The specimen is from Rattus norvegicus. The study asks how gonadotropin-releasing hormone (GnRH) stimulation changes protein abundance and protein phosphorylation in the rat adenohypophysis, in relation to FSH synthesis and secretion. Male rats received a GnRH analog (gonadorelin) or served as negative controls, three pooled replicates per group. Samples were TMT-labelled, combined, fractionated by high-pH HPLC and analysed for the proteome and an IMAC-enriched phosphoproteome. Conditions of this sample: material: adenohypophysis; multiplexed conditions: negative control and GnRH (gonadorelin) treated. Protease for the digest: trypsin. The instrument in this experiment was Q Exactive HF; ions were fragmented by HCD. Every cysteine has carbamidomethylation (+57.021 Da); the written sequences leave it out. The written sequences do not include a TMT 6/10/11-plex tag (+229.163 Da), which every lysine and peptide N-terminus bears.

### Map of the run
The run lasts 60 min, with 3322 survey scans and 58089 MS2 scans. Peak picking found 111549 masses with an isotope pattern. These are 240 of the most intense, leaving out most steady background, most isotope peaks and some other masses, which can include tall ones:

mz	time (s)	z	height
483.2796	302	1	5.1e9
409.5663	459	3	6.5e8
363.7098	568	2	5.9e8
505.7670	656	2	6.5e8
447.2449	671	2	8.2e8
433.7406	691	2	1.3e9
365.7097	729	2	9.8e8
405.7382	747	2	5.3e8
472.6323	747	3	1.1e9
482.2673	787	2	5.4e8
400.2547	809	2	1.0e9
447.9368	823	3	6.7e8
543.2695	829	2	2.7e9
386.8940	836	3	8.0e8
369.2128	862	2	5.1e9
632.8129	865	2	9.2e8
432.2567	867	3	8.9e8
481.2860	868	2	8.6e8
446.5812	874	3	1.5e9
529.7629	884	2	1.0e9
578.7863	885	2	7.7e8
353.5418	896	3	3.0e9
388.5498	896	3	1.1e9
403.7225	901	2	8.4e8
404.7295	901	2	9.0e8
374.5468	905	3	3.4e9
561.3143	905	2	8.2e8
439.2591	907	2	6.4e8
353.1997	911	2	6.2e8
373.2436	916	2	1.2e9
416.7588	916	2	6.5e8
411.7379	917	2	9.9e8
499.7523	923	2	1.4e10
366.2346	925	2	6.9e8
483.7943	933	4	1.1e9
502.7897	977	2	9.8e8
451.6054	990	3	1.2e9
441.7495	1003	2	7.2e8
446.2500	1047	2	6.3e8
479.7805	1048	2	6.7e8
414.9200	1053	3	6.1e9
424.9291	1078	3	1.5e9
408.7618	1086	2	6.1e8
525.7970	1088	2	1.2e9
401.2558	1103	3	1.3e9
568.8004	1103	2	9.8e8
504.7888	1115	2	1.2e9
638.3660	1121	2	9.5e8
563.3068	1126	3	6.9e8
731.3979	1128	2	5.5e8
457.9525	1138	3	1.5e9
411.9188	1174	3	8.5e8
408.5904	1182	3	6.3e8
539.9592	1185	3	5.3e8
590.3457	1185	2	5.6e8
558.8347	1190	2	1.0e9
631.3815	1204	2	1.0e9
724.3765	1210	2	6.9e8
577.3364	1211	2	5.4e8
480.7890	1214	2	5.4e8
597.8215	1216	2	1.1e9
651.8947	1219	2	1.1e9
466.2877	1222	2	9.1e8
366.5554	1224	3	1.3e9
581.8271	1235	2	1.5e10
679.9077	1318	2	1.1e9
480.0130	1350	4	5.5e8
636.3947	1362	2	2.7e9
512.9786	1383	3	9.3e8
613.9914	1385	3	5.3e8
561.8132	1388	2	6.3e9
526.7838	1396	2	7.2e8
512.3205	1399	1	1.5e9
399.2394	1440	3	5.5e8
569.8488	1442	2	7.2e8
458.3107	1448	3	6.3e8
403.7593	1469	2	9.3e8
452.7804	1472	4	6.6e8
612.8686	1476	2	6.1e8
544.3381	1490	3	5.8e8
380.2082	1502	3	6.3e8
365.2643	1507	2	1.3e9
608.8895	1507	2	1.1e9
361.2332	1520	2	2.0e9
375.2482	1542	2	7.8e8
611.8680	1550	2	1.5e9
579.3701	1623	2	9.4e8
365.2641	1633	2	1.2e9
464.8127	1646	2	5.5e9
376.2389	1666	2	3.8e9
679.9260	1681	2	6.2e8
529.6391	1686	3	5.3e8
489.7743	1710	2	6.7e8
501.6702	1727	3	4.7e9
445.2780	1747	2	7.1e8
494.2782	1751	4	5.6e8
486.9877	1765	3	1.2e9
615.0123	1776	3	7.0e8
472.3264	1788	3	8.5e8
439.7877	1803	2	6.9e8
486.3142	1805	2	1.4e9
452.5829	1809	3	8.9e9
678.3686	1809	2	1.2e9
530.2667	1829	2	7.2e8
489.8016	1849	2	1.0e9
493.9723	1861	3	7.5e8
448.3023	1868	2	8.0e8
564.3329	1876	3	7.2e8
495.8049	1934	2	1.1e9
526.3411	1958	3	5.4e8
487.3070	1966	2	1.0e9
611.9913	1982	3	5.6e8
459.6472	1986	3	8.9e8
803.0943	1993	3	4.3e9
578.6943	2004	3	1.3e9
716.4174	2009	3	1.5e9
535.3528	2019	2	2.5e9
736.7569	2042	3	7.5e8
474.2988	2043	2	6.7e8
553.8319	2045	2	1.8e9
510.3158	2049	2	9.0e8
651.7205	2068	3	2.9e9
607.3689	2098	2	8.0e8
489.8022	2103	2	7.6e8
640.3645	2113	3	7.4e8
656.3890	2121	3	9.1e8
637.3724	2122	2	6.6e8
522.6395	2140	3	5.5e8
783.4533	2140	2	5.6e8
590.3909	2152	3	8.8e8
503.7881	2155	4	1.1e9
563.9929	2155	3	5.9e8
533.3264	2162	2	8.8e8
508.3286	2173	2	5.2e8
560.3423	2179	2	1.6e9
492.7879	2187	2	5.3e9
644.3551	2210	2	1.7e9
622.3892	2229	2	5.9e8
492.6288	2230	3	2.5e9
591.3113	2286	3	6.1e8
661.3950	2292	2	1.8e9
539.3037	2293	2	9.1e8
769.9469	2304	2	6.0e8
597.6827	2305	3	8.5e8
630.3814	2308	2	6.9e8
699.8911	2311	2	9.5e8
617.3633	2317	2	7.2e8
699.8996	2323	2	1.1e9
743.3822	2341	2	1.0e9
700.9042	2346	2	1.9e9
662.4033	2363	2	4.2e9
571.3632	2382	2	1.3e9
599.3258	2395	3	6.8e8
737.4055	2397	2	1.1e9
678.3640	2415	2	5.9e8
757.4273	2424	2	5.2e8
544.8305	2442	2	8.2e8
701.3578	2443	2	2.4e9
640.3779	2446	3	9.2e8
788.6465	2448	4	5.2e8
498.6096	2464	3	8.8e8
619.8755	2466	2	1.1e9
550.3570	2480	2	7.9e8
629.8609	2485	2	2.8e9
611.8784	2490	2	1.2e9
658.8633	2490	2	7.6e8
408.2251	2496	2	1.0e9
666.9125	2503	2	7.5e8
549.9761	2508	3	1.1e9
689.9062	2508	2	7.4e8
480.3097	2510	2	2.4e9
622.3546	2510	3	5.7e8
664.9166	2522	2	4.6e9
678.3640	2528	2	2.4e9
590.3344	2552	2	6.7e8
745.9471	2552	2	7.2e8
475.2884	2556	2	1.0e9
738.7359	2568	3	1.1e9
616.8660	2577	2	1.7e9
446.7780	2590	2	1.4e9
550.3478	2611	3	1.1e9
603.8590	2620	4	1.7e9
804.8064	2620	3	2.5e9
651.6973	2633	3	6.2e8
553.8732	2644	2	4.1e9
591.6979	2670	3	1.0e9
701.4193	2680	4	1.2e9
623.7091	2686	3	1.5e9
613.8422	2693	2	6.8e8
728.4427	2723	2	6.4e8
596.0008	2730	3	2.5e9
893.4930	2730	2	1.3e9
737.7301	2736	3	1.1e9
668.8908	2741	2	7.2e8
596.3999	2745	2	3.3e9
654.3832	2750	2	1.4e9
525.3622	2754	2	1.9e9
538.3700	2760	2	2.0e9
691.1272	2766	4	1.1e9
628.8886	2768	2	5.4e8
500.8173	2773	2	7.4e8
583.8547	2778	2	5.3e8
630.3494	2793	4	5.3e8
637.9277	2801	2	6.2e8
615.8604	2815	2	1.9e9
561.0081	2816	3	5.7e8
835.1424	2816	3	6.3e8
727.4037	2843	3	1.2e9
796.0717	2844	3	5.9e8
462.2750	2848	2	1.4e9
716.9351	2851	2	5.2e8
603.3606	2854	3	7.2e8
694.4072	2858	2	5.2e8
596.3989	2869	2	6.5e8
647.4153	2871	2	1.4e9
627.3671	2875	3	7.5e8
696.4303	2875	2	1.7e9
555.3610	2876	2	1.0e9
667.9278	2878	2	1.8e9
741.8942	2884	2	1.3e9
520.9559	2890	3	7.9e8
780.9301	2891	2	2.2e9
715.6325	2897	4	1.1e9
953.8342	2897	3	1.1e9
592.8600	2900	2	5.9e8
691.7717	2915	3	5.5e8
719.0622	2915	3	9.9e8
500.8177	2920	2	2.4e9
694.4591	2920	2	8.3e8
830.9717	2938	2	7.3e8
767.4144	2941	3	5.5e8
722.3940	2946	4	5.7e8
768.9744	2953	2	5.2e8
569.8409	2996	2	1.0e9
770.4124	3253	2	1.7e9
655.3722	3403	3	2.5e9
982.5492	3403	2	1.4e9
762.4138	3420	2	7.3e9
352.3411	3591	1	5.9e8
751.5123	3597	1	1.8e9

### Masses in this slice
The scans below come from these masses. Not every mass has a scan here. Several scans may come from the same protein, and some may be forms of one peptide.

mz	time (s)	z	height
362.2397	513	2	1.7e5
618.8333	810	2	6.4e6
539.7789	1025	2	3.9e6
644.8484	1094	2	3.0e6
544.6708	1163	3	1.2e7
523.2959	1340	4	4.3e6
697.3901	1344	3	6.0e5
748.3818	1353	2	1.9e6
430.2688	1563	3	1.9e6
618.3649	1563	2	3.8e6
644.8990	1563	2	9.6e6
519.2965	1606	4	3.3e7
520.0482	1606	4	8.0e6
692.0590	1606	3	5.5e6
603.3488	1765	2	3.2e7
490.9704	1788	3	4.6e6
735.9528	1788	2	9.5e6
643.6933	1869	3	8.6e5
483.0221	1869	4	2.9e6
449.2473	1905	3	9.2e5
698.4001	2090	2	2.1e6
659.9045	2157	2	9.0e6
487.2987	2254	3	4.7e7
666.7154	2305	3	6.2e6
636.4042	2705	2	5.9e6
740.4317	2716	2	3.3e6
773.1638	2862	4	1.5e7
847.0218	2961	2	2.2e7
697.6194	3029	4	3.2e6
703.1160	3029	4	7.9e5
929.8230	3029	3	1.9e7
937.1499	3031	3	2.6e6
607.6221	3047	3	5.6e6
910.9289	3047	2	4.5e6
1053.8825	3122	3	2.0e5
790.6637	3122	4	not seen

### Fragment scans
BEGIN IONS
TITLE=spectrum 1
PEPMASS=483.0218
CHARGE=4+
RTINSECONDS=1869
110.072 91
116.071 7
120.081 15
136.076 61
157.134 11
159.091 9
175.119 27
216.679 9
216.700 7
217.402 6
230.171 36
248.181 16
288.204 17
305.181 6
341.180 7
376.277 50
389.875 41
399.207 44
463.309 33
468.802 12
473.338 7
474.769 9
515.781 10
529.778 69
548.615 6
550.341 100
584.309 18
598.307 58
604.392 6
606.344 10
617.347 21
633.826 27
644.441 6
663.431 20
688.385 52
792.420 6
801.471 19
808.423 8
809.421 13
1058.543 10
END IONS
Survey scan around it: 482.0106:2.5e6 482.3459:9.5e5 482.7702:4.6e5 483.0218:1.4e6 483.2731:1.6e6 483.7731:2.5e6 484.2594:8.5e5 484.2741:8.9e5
Peak labels:
m/z 376.277: y1
m/z 463.309: y2
m/z 550.341: y3
m/z 663.431: y4
m/z 1058.543: b6
m/z 529.778: b6(2+)
m/z 598.307: b7(2+)
m/z 399.207: b7(3+)
m/z 633.826: b8(2+)
m/z 110.072: immonium H
m/z 159.091: immonium W
m/z 230.171: cleaved tag
ID: VREEWEHAISSK, very strong, 99%
Protein: E3 ubiquitin-protein ligase MYCBP2 (Mycbp2, A0A8I6A4L1)

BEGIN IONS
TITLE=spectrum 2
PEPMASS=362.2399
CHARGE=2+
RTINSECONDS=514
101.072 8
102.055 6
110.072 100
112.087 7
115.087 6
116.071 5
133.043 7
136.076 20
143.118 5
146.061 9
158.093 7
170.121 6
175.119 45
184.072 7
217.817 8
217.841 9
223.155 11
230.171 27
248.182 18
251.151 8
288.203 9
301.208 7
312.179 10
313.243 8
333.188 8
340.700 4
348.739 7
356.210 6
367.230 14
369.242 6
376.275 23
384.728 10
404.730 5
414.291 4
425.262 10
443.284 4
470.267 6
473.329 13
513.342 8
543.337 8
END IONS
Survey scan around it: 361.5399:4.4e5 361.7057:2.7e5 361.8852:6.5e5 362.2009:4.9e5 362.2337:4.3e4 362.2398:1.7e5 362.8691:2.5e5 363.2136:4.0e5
Peak labels: no ion series assigned
ID: no peptide assigned

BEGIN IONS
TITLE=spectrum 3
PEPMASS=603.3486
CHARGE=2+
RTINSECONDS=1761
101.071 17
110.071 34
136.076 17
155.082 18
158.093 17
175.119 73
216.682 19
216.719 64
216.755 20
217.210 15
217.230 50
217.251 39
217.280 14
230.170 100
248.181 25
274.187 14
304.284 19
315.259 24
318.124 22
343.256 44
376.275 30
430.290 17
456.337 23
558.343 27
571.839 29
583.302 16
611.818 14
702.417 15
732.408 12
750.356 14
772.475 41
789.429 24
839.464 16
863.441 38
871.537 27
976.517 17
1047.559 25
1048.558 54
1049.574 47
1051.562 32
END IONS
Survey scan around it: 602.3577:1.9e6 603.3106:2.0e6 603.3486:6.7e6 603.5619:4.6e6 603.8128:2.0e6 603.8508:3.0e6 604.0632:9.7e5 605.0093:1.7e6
Peak labels:
m/z 175.119: y1
m/z 750.356: y6
m/z 863.441: y7
m/z 343.256: b1
m/z 456.337: b2
m/z 772.475: b5
m/z 871.537: b6
m/z 158.093: y1-17
m/z 318.124: y2-17
m/z 315.259: a1
m/z 101.071: immonium Q
m/z 230.170: cleaved tag
ID: LLTSQVCR, moderate, 80%; or anything else, very weak, 20%
Protein: Coagulation factor XII (F12, D3ZTE0), if the peptide is right

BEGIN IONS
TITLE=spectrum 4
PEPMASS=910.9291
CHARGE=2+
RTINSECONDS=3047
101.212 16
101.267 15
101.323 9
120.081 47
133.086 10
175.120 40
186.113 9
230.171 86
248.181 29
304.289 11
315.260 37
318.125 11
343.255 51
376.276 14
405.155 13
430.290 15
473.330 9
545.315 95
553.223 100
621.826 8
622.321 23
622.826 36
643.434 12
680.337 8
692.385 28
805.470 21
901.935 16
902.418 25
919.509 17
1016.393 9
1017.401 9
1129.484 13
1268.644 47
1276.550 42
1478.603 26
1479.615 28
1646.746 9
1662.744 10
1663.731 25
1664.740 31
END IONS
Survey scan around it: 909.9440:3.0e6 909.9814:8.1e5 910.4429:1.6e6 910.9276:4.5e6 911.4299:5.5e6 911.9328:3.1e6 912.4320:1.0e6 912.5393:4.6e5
Peak labels:
m/z 175.120: y1
m/z 553.223: y4
m/z 1016.393: y8
m/z 1129.484: y9
m/z 1276.550: y10
m/z 1478.603: y12
m/z 343.255: b1
m/z 430.290: b2
m/z 545.315: b3
m/z 692.385: b4
m/z 805.470: b5
m/z 919.509: b6
m/z 1268.644: b9
m/z 1646.746: b12
m/z 318.125: y2-17
m/z 405.155: y3-17
m/z 315.260: a1
m/z 901.935: prec-18(2+)
m/z 902.418: prec-17(2+)
m/z 120.081: immonium F
m/z 230.171: cleaved tag
m/z 1017.401: y8 M+1
m/z 1479.615: y12 M+1
ID: ISDFLNSFDMSCR, very strong, 99%
Protein: Protein BRICK1 (Brk1, A6IBT1)

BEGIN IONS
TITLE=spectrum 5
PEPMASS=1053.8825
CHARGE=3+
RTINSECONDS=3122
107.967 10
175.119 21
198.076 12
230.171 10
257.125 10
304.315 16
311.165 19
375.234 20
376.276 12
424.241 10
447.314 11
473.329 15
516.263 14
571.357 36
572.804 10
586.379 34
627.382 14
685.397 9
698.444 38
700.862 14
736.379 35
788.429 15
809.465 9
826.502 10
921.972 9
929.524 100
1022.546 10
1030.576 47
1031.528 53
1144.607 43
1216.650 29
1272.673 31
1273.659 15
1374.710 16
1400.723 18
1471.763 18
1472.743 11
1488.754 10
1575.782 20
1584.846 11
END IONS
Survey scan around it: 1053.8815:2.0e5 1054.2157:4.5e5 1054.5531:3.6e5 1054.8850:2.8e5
Peak labels:
m/z 175.119: y1
m/z 375.234: y3
m/z 571.357: y5
m/z 685.397: y6
m/z 929.524: y8
m/z 1030.576: y9
m/z 1216.650: y10
m/z 1374.710: y12
m/z 1488.754: y13
m/z 1575.782: y14
m/z 586.379: b4
m/z 788.429: b6
m/z 1031.528: b8
m/z 1144.607: b9
m/z 1272.673: b10
m/z 1400.723: b11
m/z 1471.763: b12
m/z 1584.846: b13
m/z 736.379: y13-17(2+)
m/z 257.125: QQ internal
m/z 230.171: cleaved tag
ID: SGVISDNELQQALSNGTWTPFNPVTVR, very strong, 99%
Protein: Programmed cell death protein 6 (Pdcd6, G3V7W1)

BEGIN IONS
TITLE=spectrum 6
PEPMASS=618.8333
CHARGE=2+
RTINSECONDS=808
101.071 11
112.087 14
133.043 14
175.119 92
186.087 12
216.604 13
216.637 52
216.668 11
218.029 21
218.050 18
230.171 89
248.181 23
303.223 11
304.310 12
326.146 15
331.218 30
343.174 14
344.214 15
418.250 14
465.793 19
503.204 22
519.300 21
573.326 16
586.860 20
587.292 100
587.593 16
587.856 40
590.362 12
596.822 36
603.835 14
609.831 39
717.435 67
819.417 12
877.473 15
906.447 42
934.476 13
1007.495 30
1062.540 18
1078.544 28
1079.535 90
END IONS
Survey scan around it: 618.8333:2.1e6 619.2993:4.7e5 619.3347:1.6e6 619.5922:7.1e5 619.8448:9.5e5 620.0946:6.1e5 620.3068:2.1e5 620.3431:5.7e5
Peak labels:
m/z 175.119: y1
m/z 819.417: y7
m/z 906.447: y8
m/z 331.218: b1
m/z 418.250: b2
m/z 519.300: b3
m/z 717.435: b5
m/z 877.473: b6
m/z 934.476: b7
m/z 1062.540: b8
m/z 343.174: y3-17
m/z 503.204: y4-17
m/z 303.223: a1
m/z 609.831: prec-18(2+)
m/z 101.071: immonium Q
m/z 112.087: immonium R-17
m/z 133.043: immonium C(cam)
m/z 230.171: cleaved tag
ID: TSTVVCGQR, very strong, 99%
Protein: Coagulation factor XII (F12, D3ZTE0)

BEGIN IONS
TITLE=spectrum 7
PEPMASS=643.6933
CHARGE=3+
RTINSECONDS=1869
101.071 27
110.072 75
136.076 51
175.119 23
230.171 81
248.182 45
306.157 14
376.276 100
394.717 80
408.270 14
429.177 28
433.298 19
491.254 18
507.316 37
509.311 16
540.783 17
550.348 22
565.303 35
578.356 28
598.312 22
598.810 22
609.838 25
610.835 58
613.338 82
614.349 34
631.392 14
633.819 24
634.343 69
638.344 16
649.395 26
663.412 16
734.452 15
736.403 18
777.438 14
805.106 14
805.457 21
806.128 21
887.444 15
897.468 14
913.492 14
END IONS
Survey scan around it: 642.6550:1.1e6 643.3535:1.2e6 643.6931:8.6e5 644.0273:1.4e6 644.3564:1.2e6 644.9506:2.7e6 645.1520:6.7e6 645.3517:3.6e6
The same neutral mass as scan 1, at another charge and at about the same time. Recurring here: that scan's b7(2+), b8(2+), y1 and y3.
Peak labels:
m/z 376.276: y1
m/z 550.348: y3
m/z 663.412: y4
m/z 734.452: y5
m/z 598.312: b7(2+)
m/z 633.819: b8(2+)
m/z 110.072: immonium H
m/z 230.171: cleaved tag
m/z 598.810: b7(2+) M+1
ID: VREEWEHAISSK, strong, 90%
Protein: E3 ubiquitin-protein ligase MYCBP2 (Mycbp2, A0A8I6A4L1)

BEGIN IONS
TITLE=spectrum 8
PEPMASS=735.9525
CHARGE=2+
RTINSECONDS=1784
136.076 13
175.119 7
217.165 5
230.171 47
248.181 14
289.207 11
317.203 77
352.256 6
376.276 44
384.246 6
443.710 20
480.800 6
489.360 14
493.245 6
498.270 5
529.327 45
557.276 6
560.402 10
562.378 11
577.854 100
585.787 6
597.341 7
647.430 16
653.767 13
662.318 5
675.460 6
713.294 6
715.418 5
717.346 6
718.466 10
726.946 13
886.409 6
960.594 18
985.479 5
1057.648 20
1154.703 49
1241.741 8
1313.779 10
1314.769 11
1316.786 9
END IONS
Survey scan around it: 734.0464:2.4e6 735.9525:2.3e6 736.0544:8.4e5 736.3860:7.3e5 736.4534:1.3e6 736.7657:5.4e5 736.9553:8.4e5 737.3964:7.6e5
Peak labels:
m/z 376.276: y1
m/z 562.378: y3
m/z 675.460: y4
m/z 960.594: y7
m/z 480.800: y7(2+)
m/z 1057.648: y8
m/z 529.327: y8(2+)
m/z 1154.703: y9
m/z 577.854: y9(2+)
m/z 317.203: b1
m/z 289.207: a1
m/z 726.946: prec-18(2+)
m/z 230.171: cleaved tag
ID: SPPPSTLSVK, very strong, 99%
Protein: High mobility group nucleosome-binding domain-containing protein 3 (Hmgn3, M0R953)

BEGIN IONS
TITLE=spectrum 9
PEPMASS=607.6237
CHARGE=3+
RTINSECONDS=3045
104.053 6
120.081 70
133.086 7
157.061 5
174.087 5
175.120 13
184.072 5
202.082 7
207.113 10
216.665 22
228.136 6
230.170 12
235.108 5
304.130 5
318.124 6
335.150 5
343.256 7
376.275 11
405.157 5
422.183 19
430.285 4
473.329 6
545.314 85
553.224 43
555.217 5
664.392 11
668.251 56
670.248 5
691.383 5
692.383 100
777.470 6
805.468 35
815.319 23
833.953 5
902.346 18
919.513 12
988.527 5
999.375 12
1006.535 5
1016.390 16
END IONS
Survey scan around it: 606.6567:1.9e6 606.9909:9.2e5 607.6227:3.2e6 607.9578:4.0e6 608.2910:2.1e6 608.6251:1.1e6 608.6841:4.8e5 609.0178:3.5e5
Same neutral mass as scan 4, in a different charge state and at about the same time. The peaks in common include scan 4's b2, b3, b4, b5, b6, y1, y4 and y8.
Peak labels:
m/z 175.120: y1
m/z 335.150: y2
m/z 422.183: y3
m/z 553.224: y4
m/z 668.251: y5
m/z 815.319: y6
m/z 902.346: y7
m/z 1016.390: y8
m/z 343.256: b1
m/z 430.285: b2
m/z 545.314: b3
m/z 692.383: b4
m/z 805.468: b5
m/z 919.513: b6
m/z 1006.535: b7
m/z 318.124: y2-17
m/z 405.157: y3-17
m/z 999.375: y8-17
m/z 988.527: b7-18
m/z 664.392: a4
m/z 777.470: a5
m/z 174.087: NS-28 internal
m/z 184.072: NS-18 internal
m/z 202.082: NS internal
m/z 207.113: SF-28 internal
m/z 228.136: LN internal
m/z 235.108: SF internal
m/z 104.053: immonium M
m/z 120.081: immonium F
m/z 230.170: cleaved tag
ID: ISDFLNSFDMSCR, very strong, 99%
Protein: Protein BRICK1 (Brk1, A6IBT1)

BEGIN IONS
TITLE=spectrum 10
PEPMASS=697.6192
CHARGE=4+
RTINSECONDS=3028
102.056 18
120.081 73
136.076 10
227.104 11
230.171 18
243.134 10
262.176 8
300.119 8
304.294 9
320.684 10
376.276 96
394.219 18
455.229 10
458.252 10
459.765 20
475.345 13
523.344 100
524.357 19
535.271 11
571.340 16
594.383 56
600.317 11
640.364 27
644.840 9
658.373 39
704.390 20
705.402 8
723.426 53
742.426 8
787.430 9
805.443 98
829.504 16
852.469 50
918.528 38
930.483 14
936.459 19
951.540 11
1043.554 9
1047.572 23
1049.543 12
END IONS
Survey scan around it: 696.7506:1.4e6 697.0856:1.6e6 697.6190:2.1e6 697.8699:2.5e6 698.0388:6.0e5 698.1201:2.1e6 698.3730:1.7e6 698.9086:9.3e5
Peak labels:
m/z 376.276: y1
m/z 523.344: y2
m/z 262.176: y2(2+)
m/z 594.383: y3
m/z 723.426: y4
m/z 852.469: y5
m/z 951.540: y6
m/z 458.252: b2
m/z 571.340: b3
m/z 658.373: b4
m/z 805.443: b5
m/z 918.528: b6
m/z 1047.572: b7
m/z 640.364: b4-18
m/z 787.430: b5-18
m/z 243.134: IE internal
m/z 102.056: immonium E
m/z 120.081: immonium F
m/z 230.171: cleaved tag
ID: NNLSFIETSALDSTNVEEAFK, very strong, 99%
Protein: Ras-related protein Rab-11B (Rab11b, O35509)

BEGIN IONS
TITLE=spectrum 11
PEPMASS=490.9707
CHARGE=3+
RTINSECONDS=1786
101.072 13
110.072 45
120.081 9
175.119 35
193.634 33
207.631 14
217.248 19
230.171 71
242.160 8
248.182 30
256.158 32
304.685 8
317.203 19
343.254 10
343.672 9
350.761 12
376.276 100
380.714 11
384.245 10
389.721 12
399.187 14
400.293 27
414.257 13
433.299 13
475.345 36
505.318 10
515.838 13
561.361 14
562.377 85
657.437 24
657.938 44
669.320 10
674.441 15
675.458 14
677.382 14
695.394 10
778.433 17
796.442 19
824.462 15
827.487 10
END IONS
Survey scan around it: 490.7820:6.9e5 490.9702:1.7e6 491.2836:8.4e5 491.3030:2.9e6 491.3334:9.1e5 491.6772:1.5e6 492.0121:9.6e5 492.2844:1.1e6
Same neutral mass as scan 8, in a different charge state and at about the same time. Shared peaks include scan 8's b1, y1, y3 and y4.
Peak labels:
m/z 376.276: y1
m/z 475.345: y2
m/z 562.377: y3
m/z 675.458: y4
m/z 317.203: b1
m/z 414.257: b2
m/z 695.394: b5
m/z 796.442: b6
m/z 677.382: b5-18
m/z 778.433: b6-18
m/z 230.171: cleaved tag
ID: SPPPSTLSVK, very strong, 99%
Protein: High mobility group nucleosome-binding domain-containing protein 3 (Hmgn3, M0R953)

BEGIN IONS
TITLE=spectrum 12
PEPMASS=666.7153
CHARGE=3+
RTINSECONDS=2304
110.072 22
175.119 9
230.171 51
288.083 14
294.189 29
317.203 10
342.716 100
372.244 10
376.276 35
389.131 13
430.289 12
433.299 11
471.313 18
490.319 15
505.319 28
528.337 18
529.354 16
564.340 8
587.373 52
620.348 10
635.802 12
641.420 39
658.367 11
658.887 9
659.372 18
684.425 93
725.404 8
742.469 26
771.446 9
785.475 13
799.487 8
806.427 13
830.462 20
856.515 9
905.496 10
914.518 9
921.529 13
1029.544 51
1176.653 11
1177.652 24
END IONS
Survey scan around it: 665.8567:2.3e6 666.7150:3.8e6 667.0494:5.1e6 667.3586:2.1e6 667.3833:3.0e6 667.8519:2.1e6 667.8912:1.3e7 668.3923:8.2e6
Peak labels:
m/z 376.276: y1
m/z 490.319: y2
m/z 587.373: y3
m/z 294.189: y3(2+)
m/z 684.425: y4
m/z 342.716: y4(2+)
m/z 785.475: y5
m/z 856.515: y6
m/z 372.244: b2
m/z 471.313: b3
m/z 528.337: b4
m/z 641.420: b5
m/z 742.469: b6
m/z 799.487: b7
m/z 914.518: b8
m/z 1029.544: b9
m/z 288.083: GN[Deamidated]D internal
m/z 389.131: TGN[Deamidated]D internal
m/z 230.171: cleaved tag
ID: AAVGLTGN[Deamidated]DIATPPNK, very strong, 99%
Protein: Microtubule-associated protein 4 (Map4, Q5M7W5)

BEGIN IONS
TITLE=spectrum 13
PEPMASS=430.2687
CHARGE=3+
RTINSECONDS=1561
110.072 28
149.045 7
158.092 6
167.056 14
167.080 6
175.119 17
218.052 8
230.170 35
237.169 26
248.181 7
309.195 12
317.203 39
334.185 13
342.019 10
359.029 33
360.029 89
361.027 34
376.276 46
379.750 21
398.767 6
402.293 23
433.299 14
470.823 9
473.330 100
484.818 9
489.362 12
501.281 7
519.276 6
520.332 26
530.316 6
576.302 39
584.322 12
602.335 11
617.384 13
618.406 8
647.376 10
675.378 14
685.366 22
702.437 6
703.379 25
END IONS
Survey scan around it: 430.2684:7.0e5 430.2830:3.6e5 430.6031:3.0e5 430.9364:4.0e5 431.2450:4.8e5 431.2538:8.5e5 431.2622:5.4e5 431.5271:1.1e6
Peak labels:
m/z 376.276: y1
m/z 473.330: y2
m/z 237.169: y2(2+)
m/z 317.203: b1
m/z 501.281: b3
m/z 602.335: b4
m/z 703.379: b5
m/z 584.322: b4-18
m/z 685.366: b5-18
m/z 230.170: cleaved tag
ID: SPSTTLPK, very strong, 99%
Protein: Microtubule-associated protein 4 (Map4, Q5M7W5)

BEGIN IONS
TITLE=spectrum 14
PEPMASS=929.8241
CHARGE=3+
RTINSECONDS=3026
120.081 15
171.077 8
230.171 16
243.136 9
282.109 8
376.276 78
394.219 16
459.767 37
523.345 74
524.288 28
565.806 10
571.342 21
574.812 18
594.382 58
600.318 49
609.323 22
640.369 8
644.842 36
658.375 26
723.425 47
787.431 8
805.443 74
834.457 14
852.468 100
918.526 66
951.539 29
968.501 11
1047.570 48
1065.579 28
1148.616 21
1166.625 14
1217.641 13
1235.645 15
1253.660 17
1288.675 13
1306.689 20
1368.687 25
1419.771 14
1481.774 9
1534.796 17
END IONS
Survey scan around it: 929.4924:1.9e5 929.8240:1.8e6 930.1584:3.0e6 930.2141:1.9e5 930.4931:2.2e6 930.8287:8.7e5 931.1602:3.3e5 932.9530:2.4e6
Same neutral mass as scan 10, at another charge and at about the same time. Recurring here: scan 10's b6, b7, y1, y2, y3, y4, y5 and y6.
Peak labels:
m/z 376.276: y1
m/z 523.345: y2
m/z 594.382: y3
m/z 723.425: y4
m/z 852.468: y5
m/z 951.539: y6
m/z 1065.579: y7
m/z 1166.625: y8
m/z 1253.660: y9
m/z 1368.687: y10
m/z 1481.774: y11
m/z 571.342: b3
m/z 658.375: b4
m/z 805.443: b5
m/z 918.526: b6
m/z 1047.570: b7
m/z 1148.616: b8
m/z 1235.645: b9
m/z 1306.689: b10
m/z 1419.771: b11
m/z 1534.796: b12
m/z 834.457: y5-18
m/z 524.288: y7-18(2+)
m/z 574.812: y8-18(2+)
m/z 640.369: b4-18
m/z 787.431: b5-18
m/z 1217.641: b9-18
m/z 1288.675: b10-18
m/z 243.136: IE internal
m/z 120.081: immonium F
m/z 230.171: cleaved tag
ID: NNLSFIETSALDSTNVEEAFK, very strong, 99%
Protein: Ras-related protein Rab-11B (Rab11b, O35509)

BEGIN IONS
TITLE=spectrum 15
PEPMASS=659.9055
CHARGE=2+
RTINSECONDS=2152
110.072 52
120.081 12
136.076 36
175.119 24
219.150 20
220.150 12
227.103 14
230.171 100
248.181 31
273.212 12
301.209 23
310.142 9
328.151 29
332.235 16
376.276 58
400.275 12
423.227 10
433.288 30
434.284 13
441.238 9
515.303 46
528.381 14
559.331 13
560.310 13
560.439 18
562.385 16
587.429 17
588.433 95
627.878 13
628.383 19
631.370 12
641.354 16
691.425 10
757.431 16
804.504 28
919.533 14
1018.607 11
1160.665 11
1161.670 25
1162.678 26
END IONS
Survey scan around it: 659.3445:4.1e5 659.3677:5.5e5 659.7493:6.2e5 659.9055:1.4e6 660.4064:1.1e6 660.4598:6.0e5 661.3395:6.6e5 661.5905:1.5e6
Peak labels:
m/z 376.276: y1
m/z 562.385: y3
m/z 691.425: y4
m/z 804.504: y5
m/z 919.533: y6
m/z 1018.607: y7
m/z 301.209: b1
m/z 400.275: b2
m/z 515.303: b3
m/z 628.383: b4
m/z 757.431: b5
m/z 273.212: a1
m/z 230.171: cleaved tag
ID: AVDLESVK, very strong, 99%
Protein: Microtubule-associated protein 4 (Map4, Q5M7W5)

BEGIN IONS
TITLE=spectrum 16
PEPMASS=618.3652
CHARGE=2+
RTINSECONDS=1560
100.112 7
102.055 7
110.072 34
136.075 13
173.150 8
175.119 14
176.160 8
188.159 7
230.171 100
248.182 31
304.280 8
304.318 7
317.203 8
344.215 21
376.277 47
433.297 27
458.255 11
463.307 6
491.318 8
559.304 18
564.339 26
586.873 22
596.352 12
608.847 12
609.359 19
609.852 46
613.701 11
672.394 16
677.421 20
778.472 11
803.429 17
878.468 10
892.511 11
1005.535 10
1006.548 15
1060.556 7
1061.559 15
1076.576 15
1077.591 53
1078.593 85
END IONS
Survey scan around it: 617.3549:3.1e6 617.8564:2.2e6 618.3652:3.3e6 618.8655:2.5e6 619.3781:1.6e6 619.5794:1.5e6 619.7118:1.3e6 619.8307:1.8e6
Peak labels:
m/z 376.277: y1
m/z 433.297: y2
m/z 564.339: y3
m/z 677.421: y4
m/z 778.472: y5
m/z 892.511: y6
m/z 344.215: b1
m/z 458.255: b2
m/z 559.304: b3
m/z 672.394: b4
m/z 803.429: b5
m/z 609.359: prec-18(2+)
m/z 609.852: prec-17(2+)
m/z 230.171: cleaved tag
ID: NNTLMGK, very strong, 99%
Protein: Calcium-transporting ATPase type 2C member 1 (Atp2c1, Q64566)

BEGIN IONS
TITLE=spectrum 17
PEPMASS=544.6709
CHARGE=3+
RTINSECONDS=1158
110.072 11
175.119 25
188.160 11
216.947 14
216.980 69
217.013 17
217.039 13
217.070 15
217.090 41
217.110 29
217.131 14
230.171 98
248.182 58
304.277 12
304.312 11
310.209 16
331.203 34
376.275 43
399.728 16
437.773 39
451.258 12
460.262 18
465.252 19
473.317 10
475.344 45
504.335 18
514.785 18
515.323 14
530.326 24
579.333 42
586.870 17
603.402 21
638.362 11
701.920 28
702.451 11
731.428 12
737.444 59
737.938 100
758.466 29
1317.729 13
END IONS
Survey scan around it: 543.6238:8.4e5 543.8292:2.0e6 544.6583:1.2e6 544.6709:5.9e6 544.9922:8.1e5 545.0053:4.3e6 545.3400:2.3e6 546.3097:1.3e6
Peak labels:
m/z 376.275: y1
m/z 475.344: y2
m/z 331.203: y4(2+)
m/z 758.466: y5
m/z 586.870: y7(2+)
m/z 460.262: b2
m/z 437.773: b4(2+)
m/z 579.333: b7(2+)
m/z 230.171: cleaved tag
ID: TEGKPADVK, very strong, 99%
Protein: Microtubule-associated protein 4 (Map4, Q5M7W5)

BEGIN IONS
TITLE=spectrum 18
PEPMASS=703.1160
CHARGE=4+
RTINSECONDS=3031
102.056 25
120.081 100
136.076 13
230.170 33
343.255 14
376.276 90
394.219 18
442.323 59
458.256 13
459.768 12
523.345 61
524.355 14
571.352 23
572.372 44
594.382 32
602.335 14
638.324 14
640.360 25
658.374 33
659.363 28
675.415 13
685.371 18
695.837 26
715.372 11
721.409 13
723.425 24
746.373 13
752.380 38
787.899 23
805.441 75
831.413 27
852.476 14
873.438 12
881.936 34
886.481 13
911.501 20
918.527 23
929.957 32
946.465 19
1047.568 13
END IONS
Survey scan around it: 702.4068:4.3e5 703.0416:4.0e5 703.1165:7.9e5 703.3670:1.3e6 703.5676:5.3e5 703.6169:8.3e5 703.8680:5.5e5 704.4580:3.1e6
Relative to scan 14, this peptide measures about 21.98 Da heavier. Recurring here: scan 14's b4, b5, b6, b7, y1, y2, y3 and y4.
Peak labels:
m/z 376.276: y1
m/z 523.345: y2
m/z 594.382: y3
m/z 723.425: y4
m/z 695.837: y10(2+)
m/z 752.380: y11(2+)
m/z 787.899: y12(2+)
m/z 831.413: y13(2+)
m/z 881.936: y14(2+)
m/z 946.465: y15(2+)
m/z 458.256: b2
m/z 658.374: b4
m/z 805.441: b5
m/z 918.527: b6
m/z 1047.568: b7
m/z 640.360: b4-18
m/z 102.056: immonium E
m/z 120.081: immonium F
m/z 230.170: cleaved tag
ID: NNLSFIETSALDSTNVEEAFK plus a sodium ion in place of a proton (+21.982 Da), site not determined, strong, 90%
Protein: Ras-related protein Rab-11B (Rab11b, O35509)

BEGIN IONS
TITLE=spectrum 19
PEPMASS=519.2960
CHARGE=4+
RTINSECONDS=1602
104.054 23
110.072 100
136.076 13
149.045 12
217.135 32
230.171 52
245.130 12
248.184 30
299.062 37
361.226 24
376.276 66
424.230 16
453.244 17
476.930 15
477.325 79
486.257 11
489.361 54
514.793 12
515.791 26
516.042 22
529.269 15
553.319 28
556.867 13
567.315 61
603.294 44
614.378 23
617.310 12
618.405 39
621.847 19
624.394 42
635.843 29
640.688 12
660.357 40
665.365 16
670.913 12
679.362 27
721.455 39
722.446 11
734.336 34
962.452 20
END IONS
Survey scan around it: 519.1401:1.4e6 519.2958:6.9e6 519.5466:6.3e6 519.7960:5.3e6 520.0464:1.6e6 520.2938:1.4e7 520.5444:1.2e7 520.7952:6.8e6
Peak labels:
m/z 376.276: y1
m/z 489.361: y2
m/z 618.405: y3
m/z 556.867: y5(2+)
m/z 614.378: y6(2+)
m/z 670.913: y7(2+)
m/z 603.294: b4
m/z 734.336: b5
m/z 962.452: b7
m/z 660.357: b8(2+)
m/z 486.257: b9(3+)
m/z 529.269: b10(3+)
m/z 514.793: prec-18(4+)
m/z 104.054: immonium M
m/z 110.072: immonium H
m/z 230.171: cleaved tag
ID: DNSGMIDKHELK, very strong, 99%
Protein: Programmed cell death protein 6 (Pdcd6, G3V7W1)

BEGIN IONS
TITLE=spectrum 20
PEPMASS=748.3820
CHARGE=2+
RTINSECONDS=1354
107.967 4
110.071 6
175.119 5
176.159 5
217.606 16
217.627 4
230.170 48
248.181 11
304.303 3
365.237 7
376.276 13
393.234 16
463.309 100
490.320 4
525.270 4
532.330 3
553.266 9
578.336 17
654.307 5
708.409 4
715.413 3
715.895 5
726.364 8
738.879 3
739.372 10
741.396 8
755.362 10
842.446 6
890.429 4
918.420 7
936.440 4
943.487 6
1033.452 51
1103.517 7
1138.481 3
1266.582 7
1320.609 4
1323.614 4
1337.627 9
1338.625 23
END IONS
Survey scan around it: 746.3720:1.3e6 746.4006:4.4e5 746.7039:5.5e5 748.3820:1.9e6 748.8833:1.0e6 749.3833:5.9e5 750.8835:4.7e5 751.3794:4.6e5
Peak labels:
m/z 376.276: y1
m/z 463.309: y2
m/z 578.336: y3
m/z 741.396: y4
m/z 842.446: y5
m/z 943.487: y6
m/z 1103.517: y7
m/z 393.234: b1
m/z 553.266: b2
m/z 654.307: b3
m/z 755.362: b4
m/z 918.420: b5
m/z 1033.452: b6
m/z 365.237: a1
m/z 525.270: a2
m/z 890.429: a5
m/z 739.372: prec-18(2+)
m/z 230.170: cleaved tag
ID: YCTTYN[Deamidated]SK, very strong, 99%
Protein: Calcium-transporting ATPase type 2C member 1 (Atp2c1, Q64566)

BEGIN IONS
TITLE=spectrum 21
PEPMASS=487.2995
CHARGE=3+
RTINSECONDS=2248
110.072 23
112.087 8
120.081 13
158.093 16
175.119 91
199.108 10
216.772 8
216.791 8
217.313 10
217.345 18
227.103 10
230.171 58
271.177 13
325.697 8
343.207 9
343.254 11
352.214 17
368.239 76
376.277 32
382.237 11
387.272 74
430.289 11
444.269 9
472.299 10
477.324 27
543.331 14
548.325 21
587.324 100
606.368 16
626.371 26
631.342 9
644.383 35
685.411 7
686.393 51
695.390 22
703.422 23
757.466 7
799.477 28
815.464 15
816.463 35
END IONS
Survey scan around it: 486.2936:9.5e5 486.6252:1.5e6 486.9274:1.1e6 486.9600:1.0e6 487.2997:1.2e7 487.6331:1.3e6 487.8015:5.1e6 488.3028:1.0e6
Peak labels:
m/z 376.277: y1
m/z 477.324: y2
m/z 606.368: y3
m/z 703.422: y4
m/z 352.214: y4(2+)
m/z 444.269: b2
m/z 543.331: b3
m/z 644.383: b4
m/z 757.466: b5
m/z 685.411: y4-18
m/z 686.393: y4-17
m/z 343.207: y4-18(2+)
m/z 799.477: y5-17
m/z 626.371: b4-18
m/z 230.171: cleaved tag
ID: DVVTLPETK, very strong, 99%
Protein: Microtubule-associated protein 4 (Map4, Q5M7W5)

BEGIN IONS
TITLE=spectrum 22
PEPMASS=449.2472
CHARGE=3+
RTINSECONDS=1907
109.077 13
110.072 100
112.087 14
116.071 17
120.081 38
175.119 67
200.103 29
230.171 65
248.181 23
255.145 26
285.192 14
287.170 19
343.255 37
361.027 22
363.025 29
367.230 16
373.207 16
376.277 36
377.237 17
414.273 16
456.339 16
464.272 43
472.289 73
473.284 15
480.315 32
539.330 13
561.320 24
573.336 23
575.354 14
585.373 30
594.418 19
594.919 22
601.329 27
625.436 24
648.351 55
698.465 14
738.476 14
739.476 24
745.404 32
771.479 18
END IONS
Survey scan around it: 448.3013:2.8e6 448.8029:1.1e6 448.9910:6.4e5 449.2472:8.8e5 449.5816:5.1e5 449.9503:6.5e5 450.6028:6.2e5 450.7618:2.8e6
Peak labels:
m/z 175.119: y1
m/z 561.320: y4
m/z 648.351: y5
m/z 745.404: y6
m/z 373.207: y6(2+)
m/z 377.237: b1
m/z 464.272: b2
m/z 601.329: b3
m/z 573.336: a3
m/z 110.072: immonium H
m/z 112.087: immonium R-17
m/z 120.081: immonium F
m/z 230.171: cleaved tag
ID: FSHPSLCLR, very strong, 99%
Protein: E3 ubiquitin-protein ligase MYCBP2 (Mycbp2, A0A8I6A4L1)

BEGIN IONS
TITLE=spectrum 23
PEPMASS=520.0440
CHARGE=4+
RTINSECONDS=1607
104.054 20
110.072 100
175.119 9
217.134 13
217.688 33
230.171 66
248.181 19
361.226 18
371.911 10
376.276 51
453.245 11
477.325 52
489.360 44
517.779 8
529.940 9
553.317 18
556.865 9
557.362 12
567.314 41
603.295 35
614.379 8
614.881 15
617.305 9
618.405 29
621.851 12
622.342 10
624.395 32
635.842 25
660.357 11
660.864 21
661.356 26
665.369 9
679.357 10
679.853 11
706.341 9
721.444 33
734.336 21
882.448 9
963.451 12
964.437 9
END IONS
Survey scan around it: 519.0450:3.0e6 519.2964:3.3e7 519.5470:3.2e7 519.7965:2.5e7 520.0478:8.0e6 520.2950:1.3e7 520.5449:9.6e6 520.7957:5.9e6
Peak labels:
m/z 376.276: y1
m/z 489.360: y2
m/z 618.405: y3
m/z 556.865: y5(2+)
m/z 614.379: y6(2+)
m/z 603.295: b4
m/z 734.336: b5
m/z 660.357: b8(2+)
m/z 706.341: a5
m/z 104.054: immonium M
m/z 110.072: immonium H
m/z 230.171: cleaved tag
m/z 557.362: y5(2+) M+1
m/z 614.881: y6(2+) M+1
m/z 660.864: b8(2+) M+1
ID: DNSGMIDKHELK selected as M+3, strong, 90%
Protein: Programmed cell death protein 6 (Pdcd6, G3V7W1)

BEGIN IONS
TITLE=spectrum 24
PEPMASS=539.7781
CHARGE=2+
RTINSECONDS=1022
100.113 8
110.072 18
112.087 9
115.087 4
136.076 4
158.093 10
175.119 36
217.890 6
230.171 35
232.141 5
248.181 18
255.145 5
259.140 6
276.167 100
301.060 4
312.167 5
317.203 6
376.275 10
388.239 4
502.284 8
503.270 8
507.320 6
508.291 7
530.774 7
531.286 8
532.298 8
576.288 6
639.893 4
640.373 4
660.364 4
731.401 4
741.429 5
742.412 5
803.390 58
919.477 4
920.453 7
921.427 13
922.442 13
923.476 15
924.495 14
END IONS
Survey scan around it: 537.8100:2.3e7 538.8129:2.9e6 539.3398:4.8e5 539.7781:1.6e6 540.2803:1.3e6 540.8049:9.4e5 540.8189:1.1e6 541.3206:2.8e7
Peak labels:
m/z 175.119: y1
m/z 276.167: y2
m/z 317.203: b1
m/z 388.239: b2
m/z 502.284: b3
m/z 803.390: b5
m/z 158.093: y1-17
m/z 259.140: y2-17
m/z 530.774: prec-18(2+)
m/z 112.087: immonium R-17
m/z 230.171: cleaved tag
ID: SANWDTR, strong, 95%
Protein: B-TFIID TATA-box binding protein associated factor 1 (Btaf1, F1LW16)

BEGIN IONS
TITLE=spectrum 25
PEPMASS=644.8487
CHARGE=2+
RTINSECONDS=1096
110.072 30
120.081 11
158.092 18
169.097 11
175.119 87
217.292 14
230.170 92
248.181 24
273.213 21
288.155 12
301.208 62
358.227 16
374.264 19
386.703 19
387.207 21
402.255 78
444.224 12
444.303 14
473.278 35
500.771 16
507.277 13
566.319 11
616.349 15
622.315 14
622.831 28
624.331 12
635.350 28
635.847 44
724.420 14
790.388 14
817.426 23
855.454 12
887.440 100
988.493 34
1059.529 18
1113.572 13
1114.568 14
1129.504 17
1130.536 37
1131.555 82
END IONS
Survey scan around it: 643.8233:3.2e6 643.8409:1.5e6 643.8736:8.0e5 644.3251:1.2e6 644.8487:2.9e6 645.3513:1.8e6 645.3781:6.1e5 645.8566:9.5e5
Peak labels:
m/z 175.119: y1
m/z 790.388: y8
m/z 887.440: y9
m/z 444.224: y9(2+)
m/z 988.493: y10
m/z 301.208: b1
m/z 402.255: b2
m/z 724.420: b6
m/z 855.454: b7
m/z 1114.568: b10
m/z 158.092: y1-17
m/z 273.213: a1
m/z 374.264: a2
m/z 635.847: prec-18(2+)
m/z 169.097: PA internal
m/z 230.170: cleaved tag
ID: ATPPAGMASTR, very strong, 99%
Protein: Microtubule-associated protein 4 (Map4, Q5M7W5)

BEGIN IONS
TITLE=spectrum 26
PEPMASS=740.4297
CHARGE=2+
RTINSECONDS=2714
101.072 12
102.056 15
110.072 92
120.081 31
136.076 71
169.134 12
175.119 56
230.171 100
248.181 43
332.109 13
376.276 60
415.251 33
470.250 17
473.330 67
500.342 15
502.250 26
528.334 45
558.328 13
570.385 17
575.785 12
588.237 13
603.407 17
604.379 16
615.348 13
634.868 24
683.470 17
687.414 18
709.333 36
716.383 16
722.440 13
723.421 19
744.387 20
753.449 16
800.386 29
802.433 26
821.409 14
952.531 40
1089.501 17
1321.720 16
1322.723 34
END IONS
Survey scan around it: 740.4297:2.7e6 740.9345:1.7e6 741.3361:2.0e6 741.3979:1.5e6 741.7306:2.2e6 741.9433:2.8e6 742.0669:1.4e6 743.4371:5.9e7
Peak labels:
m/z 175.119: y1
m/z 952.531: y7
m/z 415.251: b2
m/z 528.334: b3
m/z 753.449: b5
m/z 500.342: a3
m/z 615.348: PQILY internal
m/z 101.072: immonium Q
m/z 136.076: immonium Y
m/z 230.171: cleaved tag
ID: GQIPQILYYR, strong, 90%
Protein: E3 ubiquitin-protein ligase MYCBP2 (Mycbp2, A0A8I6A4L1)

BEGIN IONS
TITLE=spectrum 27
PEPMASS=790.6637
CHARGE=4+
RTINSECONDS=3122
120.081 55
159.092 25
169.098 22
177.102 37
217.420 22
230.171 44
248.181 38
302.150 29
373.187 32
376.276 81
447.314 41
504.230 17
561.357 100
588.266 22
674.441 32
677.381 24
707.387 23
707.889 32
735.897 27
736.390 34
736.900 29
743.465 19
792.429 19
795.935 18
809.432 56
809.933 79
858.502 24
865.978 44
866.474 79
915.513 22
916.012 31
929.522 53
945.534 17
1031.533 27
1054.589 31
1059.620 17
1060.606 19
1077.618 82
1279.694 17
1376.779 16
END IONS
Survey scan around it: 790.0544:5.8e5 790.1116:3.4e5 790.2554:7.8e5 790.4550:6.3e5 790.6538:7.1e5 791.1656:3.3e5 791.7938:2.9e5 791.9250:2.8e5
Peak labels:
m/z 929.522: y8
m/z 1031.533: b8
m/z 120.081: immonium F
m/z 159.092: immonium W
m/z 230.171: cleaved tag
ID: SGVISDNELQQALSNGTWTPFNPVTVR, weak, 60%; or anything else, weak, 40%
Protein: Programmed cell death protein 6 (Pdcd6, G3V7W1), if the peptide is right

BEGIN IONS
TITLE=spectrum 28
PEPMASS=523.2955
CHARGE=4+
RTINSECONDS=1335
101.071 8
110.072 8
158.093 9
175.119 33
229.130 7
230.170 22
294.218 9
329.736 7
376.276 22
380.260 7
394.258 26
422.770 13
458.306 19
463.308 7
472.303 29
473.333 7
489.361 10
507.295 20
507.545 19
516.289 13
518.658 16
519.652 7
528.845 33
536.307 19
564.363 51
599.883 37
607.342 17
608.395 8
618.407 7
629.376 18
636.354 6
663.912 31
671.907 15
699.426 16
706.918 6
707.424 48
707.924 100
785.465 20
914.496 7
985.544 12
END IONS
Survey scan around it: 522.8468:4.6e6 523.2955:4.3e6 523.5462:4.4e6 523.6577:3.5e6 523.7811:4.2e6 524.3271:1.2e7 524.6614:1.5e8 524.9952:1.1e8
Compared with scan 19, this peptide measures about 16.00 Da heavier. Shared peaks include scan 19's y1, y2 and y3.
Peak labels:
m/z 376.276: y1
m/z 489.361: y2
m/z 618.407: y3
m/z 507.295: prec-64(4+)
m/z 110.072: immonium H
m/z 230.170: cleaved tag
m/z 507.545: prec-64(4+) M+1
ID: DNSGM[Oxidation]IDKHELK, strong, 90%
Protein: Programmed cell death protein 6 (Pdcd6, G3V7W1)

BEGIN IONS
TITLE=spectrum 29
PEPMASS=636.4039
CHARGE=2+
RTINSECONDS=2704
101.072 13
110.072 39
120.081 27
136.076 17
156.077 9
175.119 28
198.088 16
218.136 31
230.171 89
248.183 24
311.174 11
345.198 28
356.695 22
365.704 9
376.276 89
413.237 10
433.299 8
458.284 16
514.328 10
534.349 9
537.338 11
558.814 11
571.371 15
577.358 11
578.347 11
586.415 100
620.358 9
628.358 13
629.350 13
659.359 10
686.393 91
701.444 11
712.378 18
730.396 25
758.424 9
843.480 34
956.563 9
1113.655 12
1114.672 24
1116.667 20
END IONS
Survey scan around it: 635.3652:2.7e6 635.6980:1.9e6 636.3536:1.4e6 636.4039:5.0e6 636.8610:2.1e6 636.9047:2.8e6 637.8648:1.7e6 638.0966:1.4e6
Peak labels:
m/z 376.276: y1
m/z 586.415: y3
m/z 701.444: y4
m/z 345.198: b1
m/z 458.284: b2
m/z 571.371: b3
m/z 686.393: b4
m/z 230.171: cleaved tag
ID: DLLDPIK, strong, 90%
Protein: E3 ubiquitin-protein ligase MYCBP2 (Mycbp2, A0A8I6A4L1)

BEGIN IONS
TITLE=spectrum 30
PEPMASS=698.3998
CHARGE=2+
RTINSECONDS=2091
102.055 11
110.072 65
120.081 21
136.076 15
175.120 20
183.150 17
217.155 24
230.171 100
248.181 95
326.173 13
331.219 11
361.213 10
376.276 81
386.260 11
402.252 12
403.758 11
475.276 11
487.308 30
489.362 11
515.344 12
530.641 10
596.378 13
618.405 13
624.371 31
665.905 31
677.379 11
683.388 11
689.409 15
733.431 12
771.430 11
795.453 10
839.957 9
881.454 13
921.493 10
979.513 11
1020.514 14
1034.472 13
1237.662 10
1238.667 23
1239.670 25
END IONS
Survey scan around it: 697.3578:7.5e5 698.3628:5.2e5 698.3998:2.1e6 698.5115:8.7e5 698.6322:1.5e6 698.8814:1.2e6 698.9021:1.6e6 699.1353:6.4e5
Peak labels:
m/z 376.276: y1
m/z 881.454: y5
m/z 331.219: b1
m/z 402.252: b2
m/z 515.344: b3
m/z 1020.514: b7
m/z 102.055: immonium E
m/z 120.081: immonium F
m/z 230.171: cleaved tag
ID: TALFENDK, very strong, 99%
Protein: Leucine zipper protein 1 (Luzp1, G3V7L9)

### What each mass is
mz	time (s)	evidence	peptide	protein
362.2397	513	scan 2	unknown	-
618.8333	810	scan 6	TSTVVCGQR	F12
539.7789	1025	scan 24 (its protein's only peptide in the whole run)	SANWDTR	Btaf1 (rests on one peptide)
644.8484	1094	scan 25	ATPPAGMASTR	Map4
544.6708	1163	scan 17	TEGKPADVK	Map4
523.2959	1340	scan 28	DNSGM[Oxidation]IDKHELK	Pdcd6
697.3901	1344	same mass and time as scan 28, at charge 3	DNSGM[Oxidation]IDKHELK	Pdcd6
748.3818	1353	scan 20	YCTTYN[Deamidated]SK	Atp2c1
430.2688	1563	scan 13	SPSTTLPK	Map4
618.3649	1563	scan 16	NNTLMGK	Atp2c1
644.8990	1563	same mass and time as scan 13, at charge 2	SPSTTLPK	Map4
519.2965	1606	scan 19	DNSGMIDKHELK	Pdcd6
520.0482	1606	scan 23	DNSGMIDKHELK selected as M+3	Pdcd6
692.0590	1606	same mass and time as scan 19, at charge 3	DNSGMIDKHELK	Pdcd6
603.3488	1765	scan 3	LLTSQVCR (uncertain)	F12, if the peptide is right
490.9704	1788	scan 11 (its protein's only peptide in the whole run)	SPPPSTLSVK	Hmgn3 (rests on one peptide)
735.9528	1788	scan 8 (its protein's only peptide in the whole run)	SPPPSTLSVK	Hmgn3 (rests on one peptide)
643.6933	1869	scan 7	VREEWEHAISSK	Mycbp2
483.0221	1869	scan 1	VREEWEHAISSK	Mycbp2
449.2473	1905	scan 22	FSHPSLCLR	Mycbp2
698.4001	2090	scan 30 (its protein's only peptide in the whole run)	TALFENDK	Luzp1 (rests on one peptide)
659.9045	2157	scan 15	AVDLESVK	Map4
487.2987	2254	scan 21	DVVTLPETK	Map4
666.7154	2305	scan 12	AAVGLTGN[Deamidated]DIATPPNK	Map4
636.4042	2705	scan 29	DLLDPIK	Mycbp2
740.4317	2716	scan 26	GQIPQILYYR	Mycbp2
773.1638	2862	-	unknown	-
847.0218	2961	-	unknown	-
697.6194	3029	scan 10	NNLSFIETSALDSTNVEEAFK	Rab11b
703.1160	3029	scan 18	NNLSFIETSALDSTNVEEAFK with a sodium ion in place of a proton (+21.982 Da) (unlocalised)	Rab11b
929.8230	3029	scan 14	NNLSFIETSALDSTNVEEAFK	Rab11b
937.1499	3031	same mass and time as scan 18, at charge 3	NNLSFIETSALDSTNVEEAFK, carrying a sodium ion in place of a proton (+21.982 Da) at an undetermined site	Rab11b
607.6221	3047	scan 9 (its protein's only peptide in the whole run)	ISDFLNSFDMSCR	Brk1 (rests on one peptide)
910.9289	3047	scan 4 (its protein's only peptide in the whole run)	ISDFLNSFDMSCR	Brk1 (rests on one peptide)
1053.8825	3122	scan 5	SGVISDNELQQALSNGTWTPFNPVTVR	Pdcd6
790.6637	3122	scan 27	SGVISDNELQQALSNGTWTPFNPVTVR (uncertain)	Pdcd6, if the peptide is right

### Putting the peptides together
- Scans 1, 7, 22, 26 and 29: 4 peptides of E3 ubiquitin-protein ligase MYCBP2 (Mycbp2, A0A8I6A4L1). These scans cover residues 332-340, 1991-2000, 4150-4161 and 4655-4661 of its 4844 residues.
- Scans 5, 19, 23 and 28: 2 peptides of Programmed cell death protein 6 (Pdcd6, G3V7W1). These scans cover residues 40-66 and 105-116 of its 191 residues. Scan 27 may belong here too.
- Scans 12, 13, 15, 17, 21 and 25: 6 peptides of Microtubule-associated protein 4 (Map4, Q5M7W5). These scans cover residues 226-233, 490-498, 648-663, 799-806, 813-821 and 852-862 of its 1057 residues.
- Scans 16 and 20: 2 peptides of Calcium-transporting ATPase type 2C member 1 (Atp2c1, Q64566). These scans cover residues 418-424 and 489-496 of its 919 residues.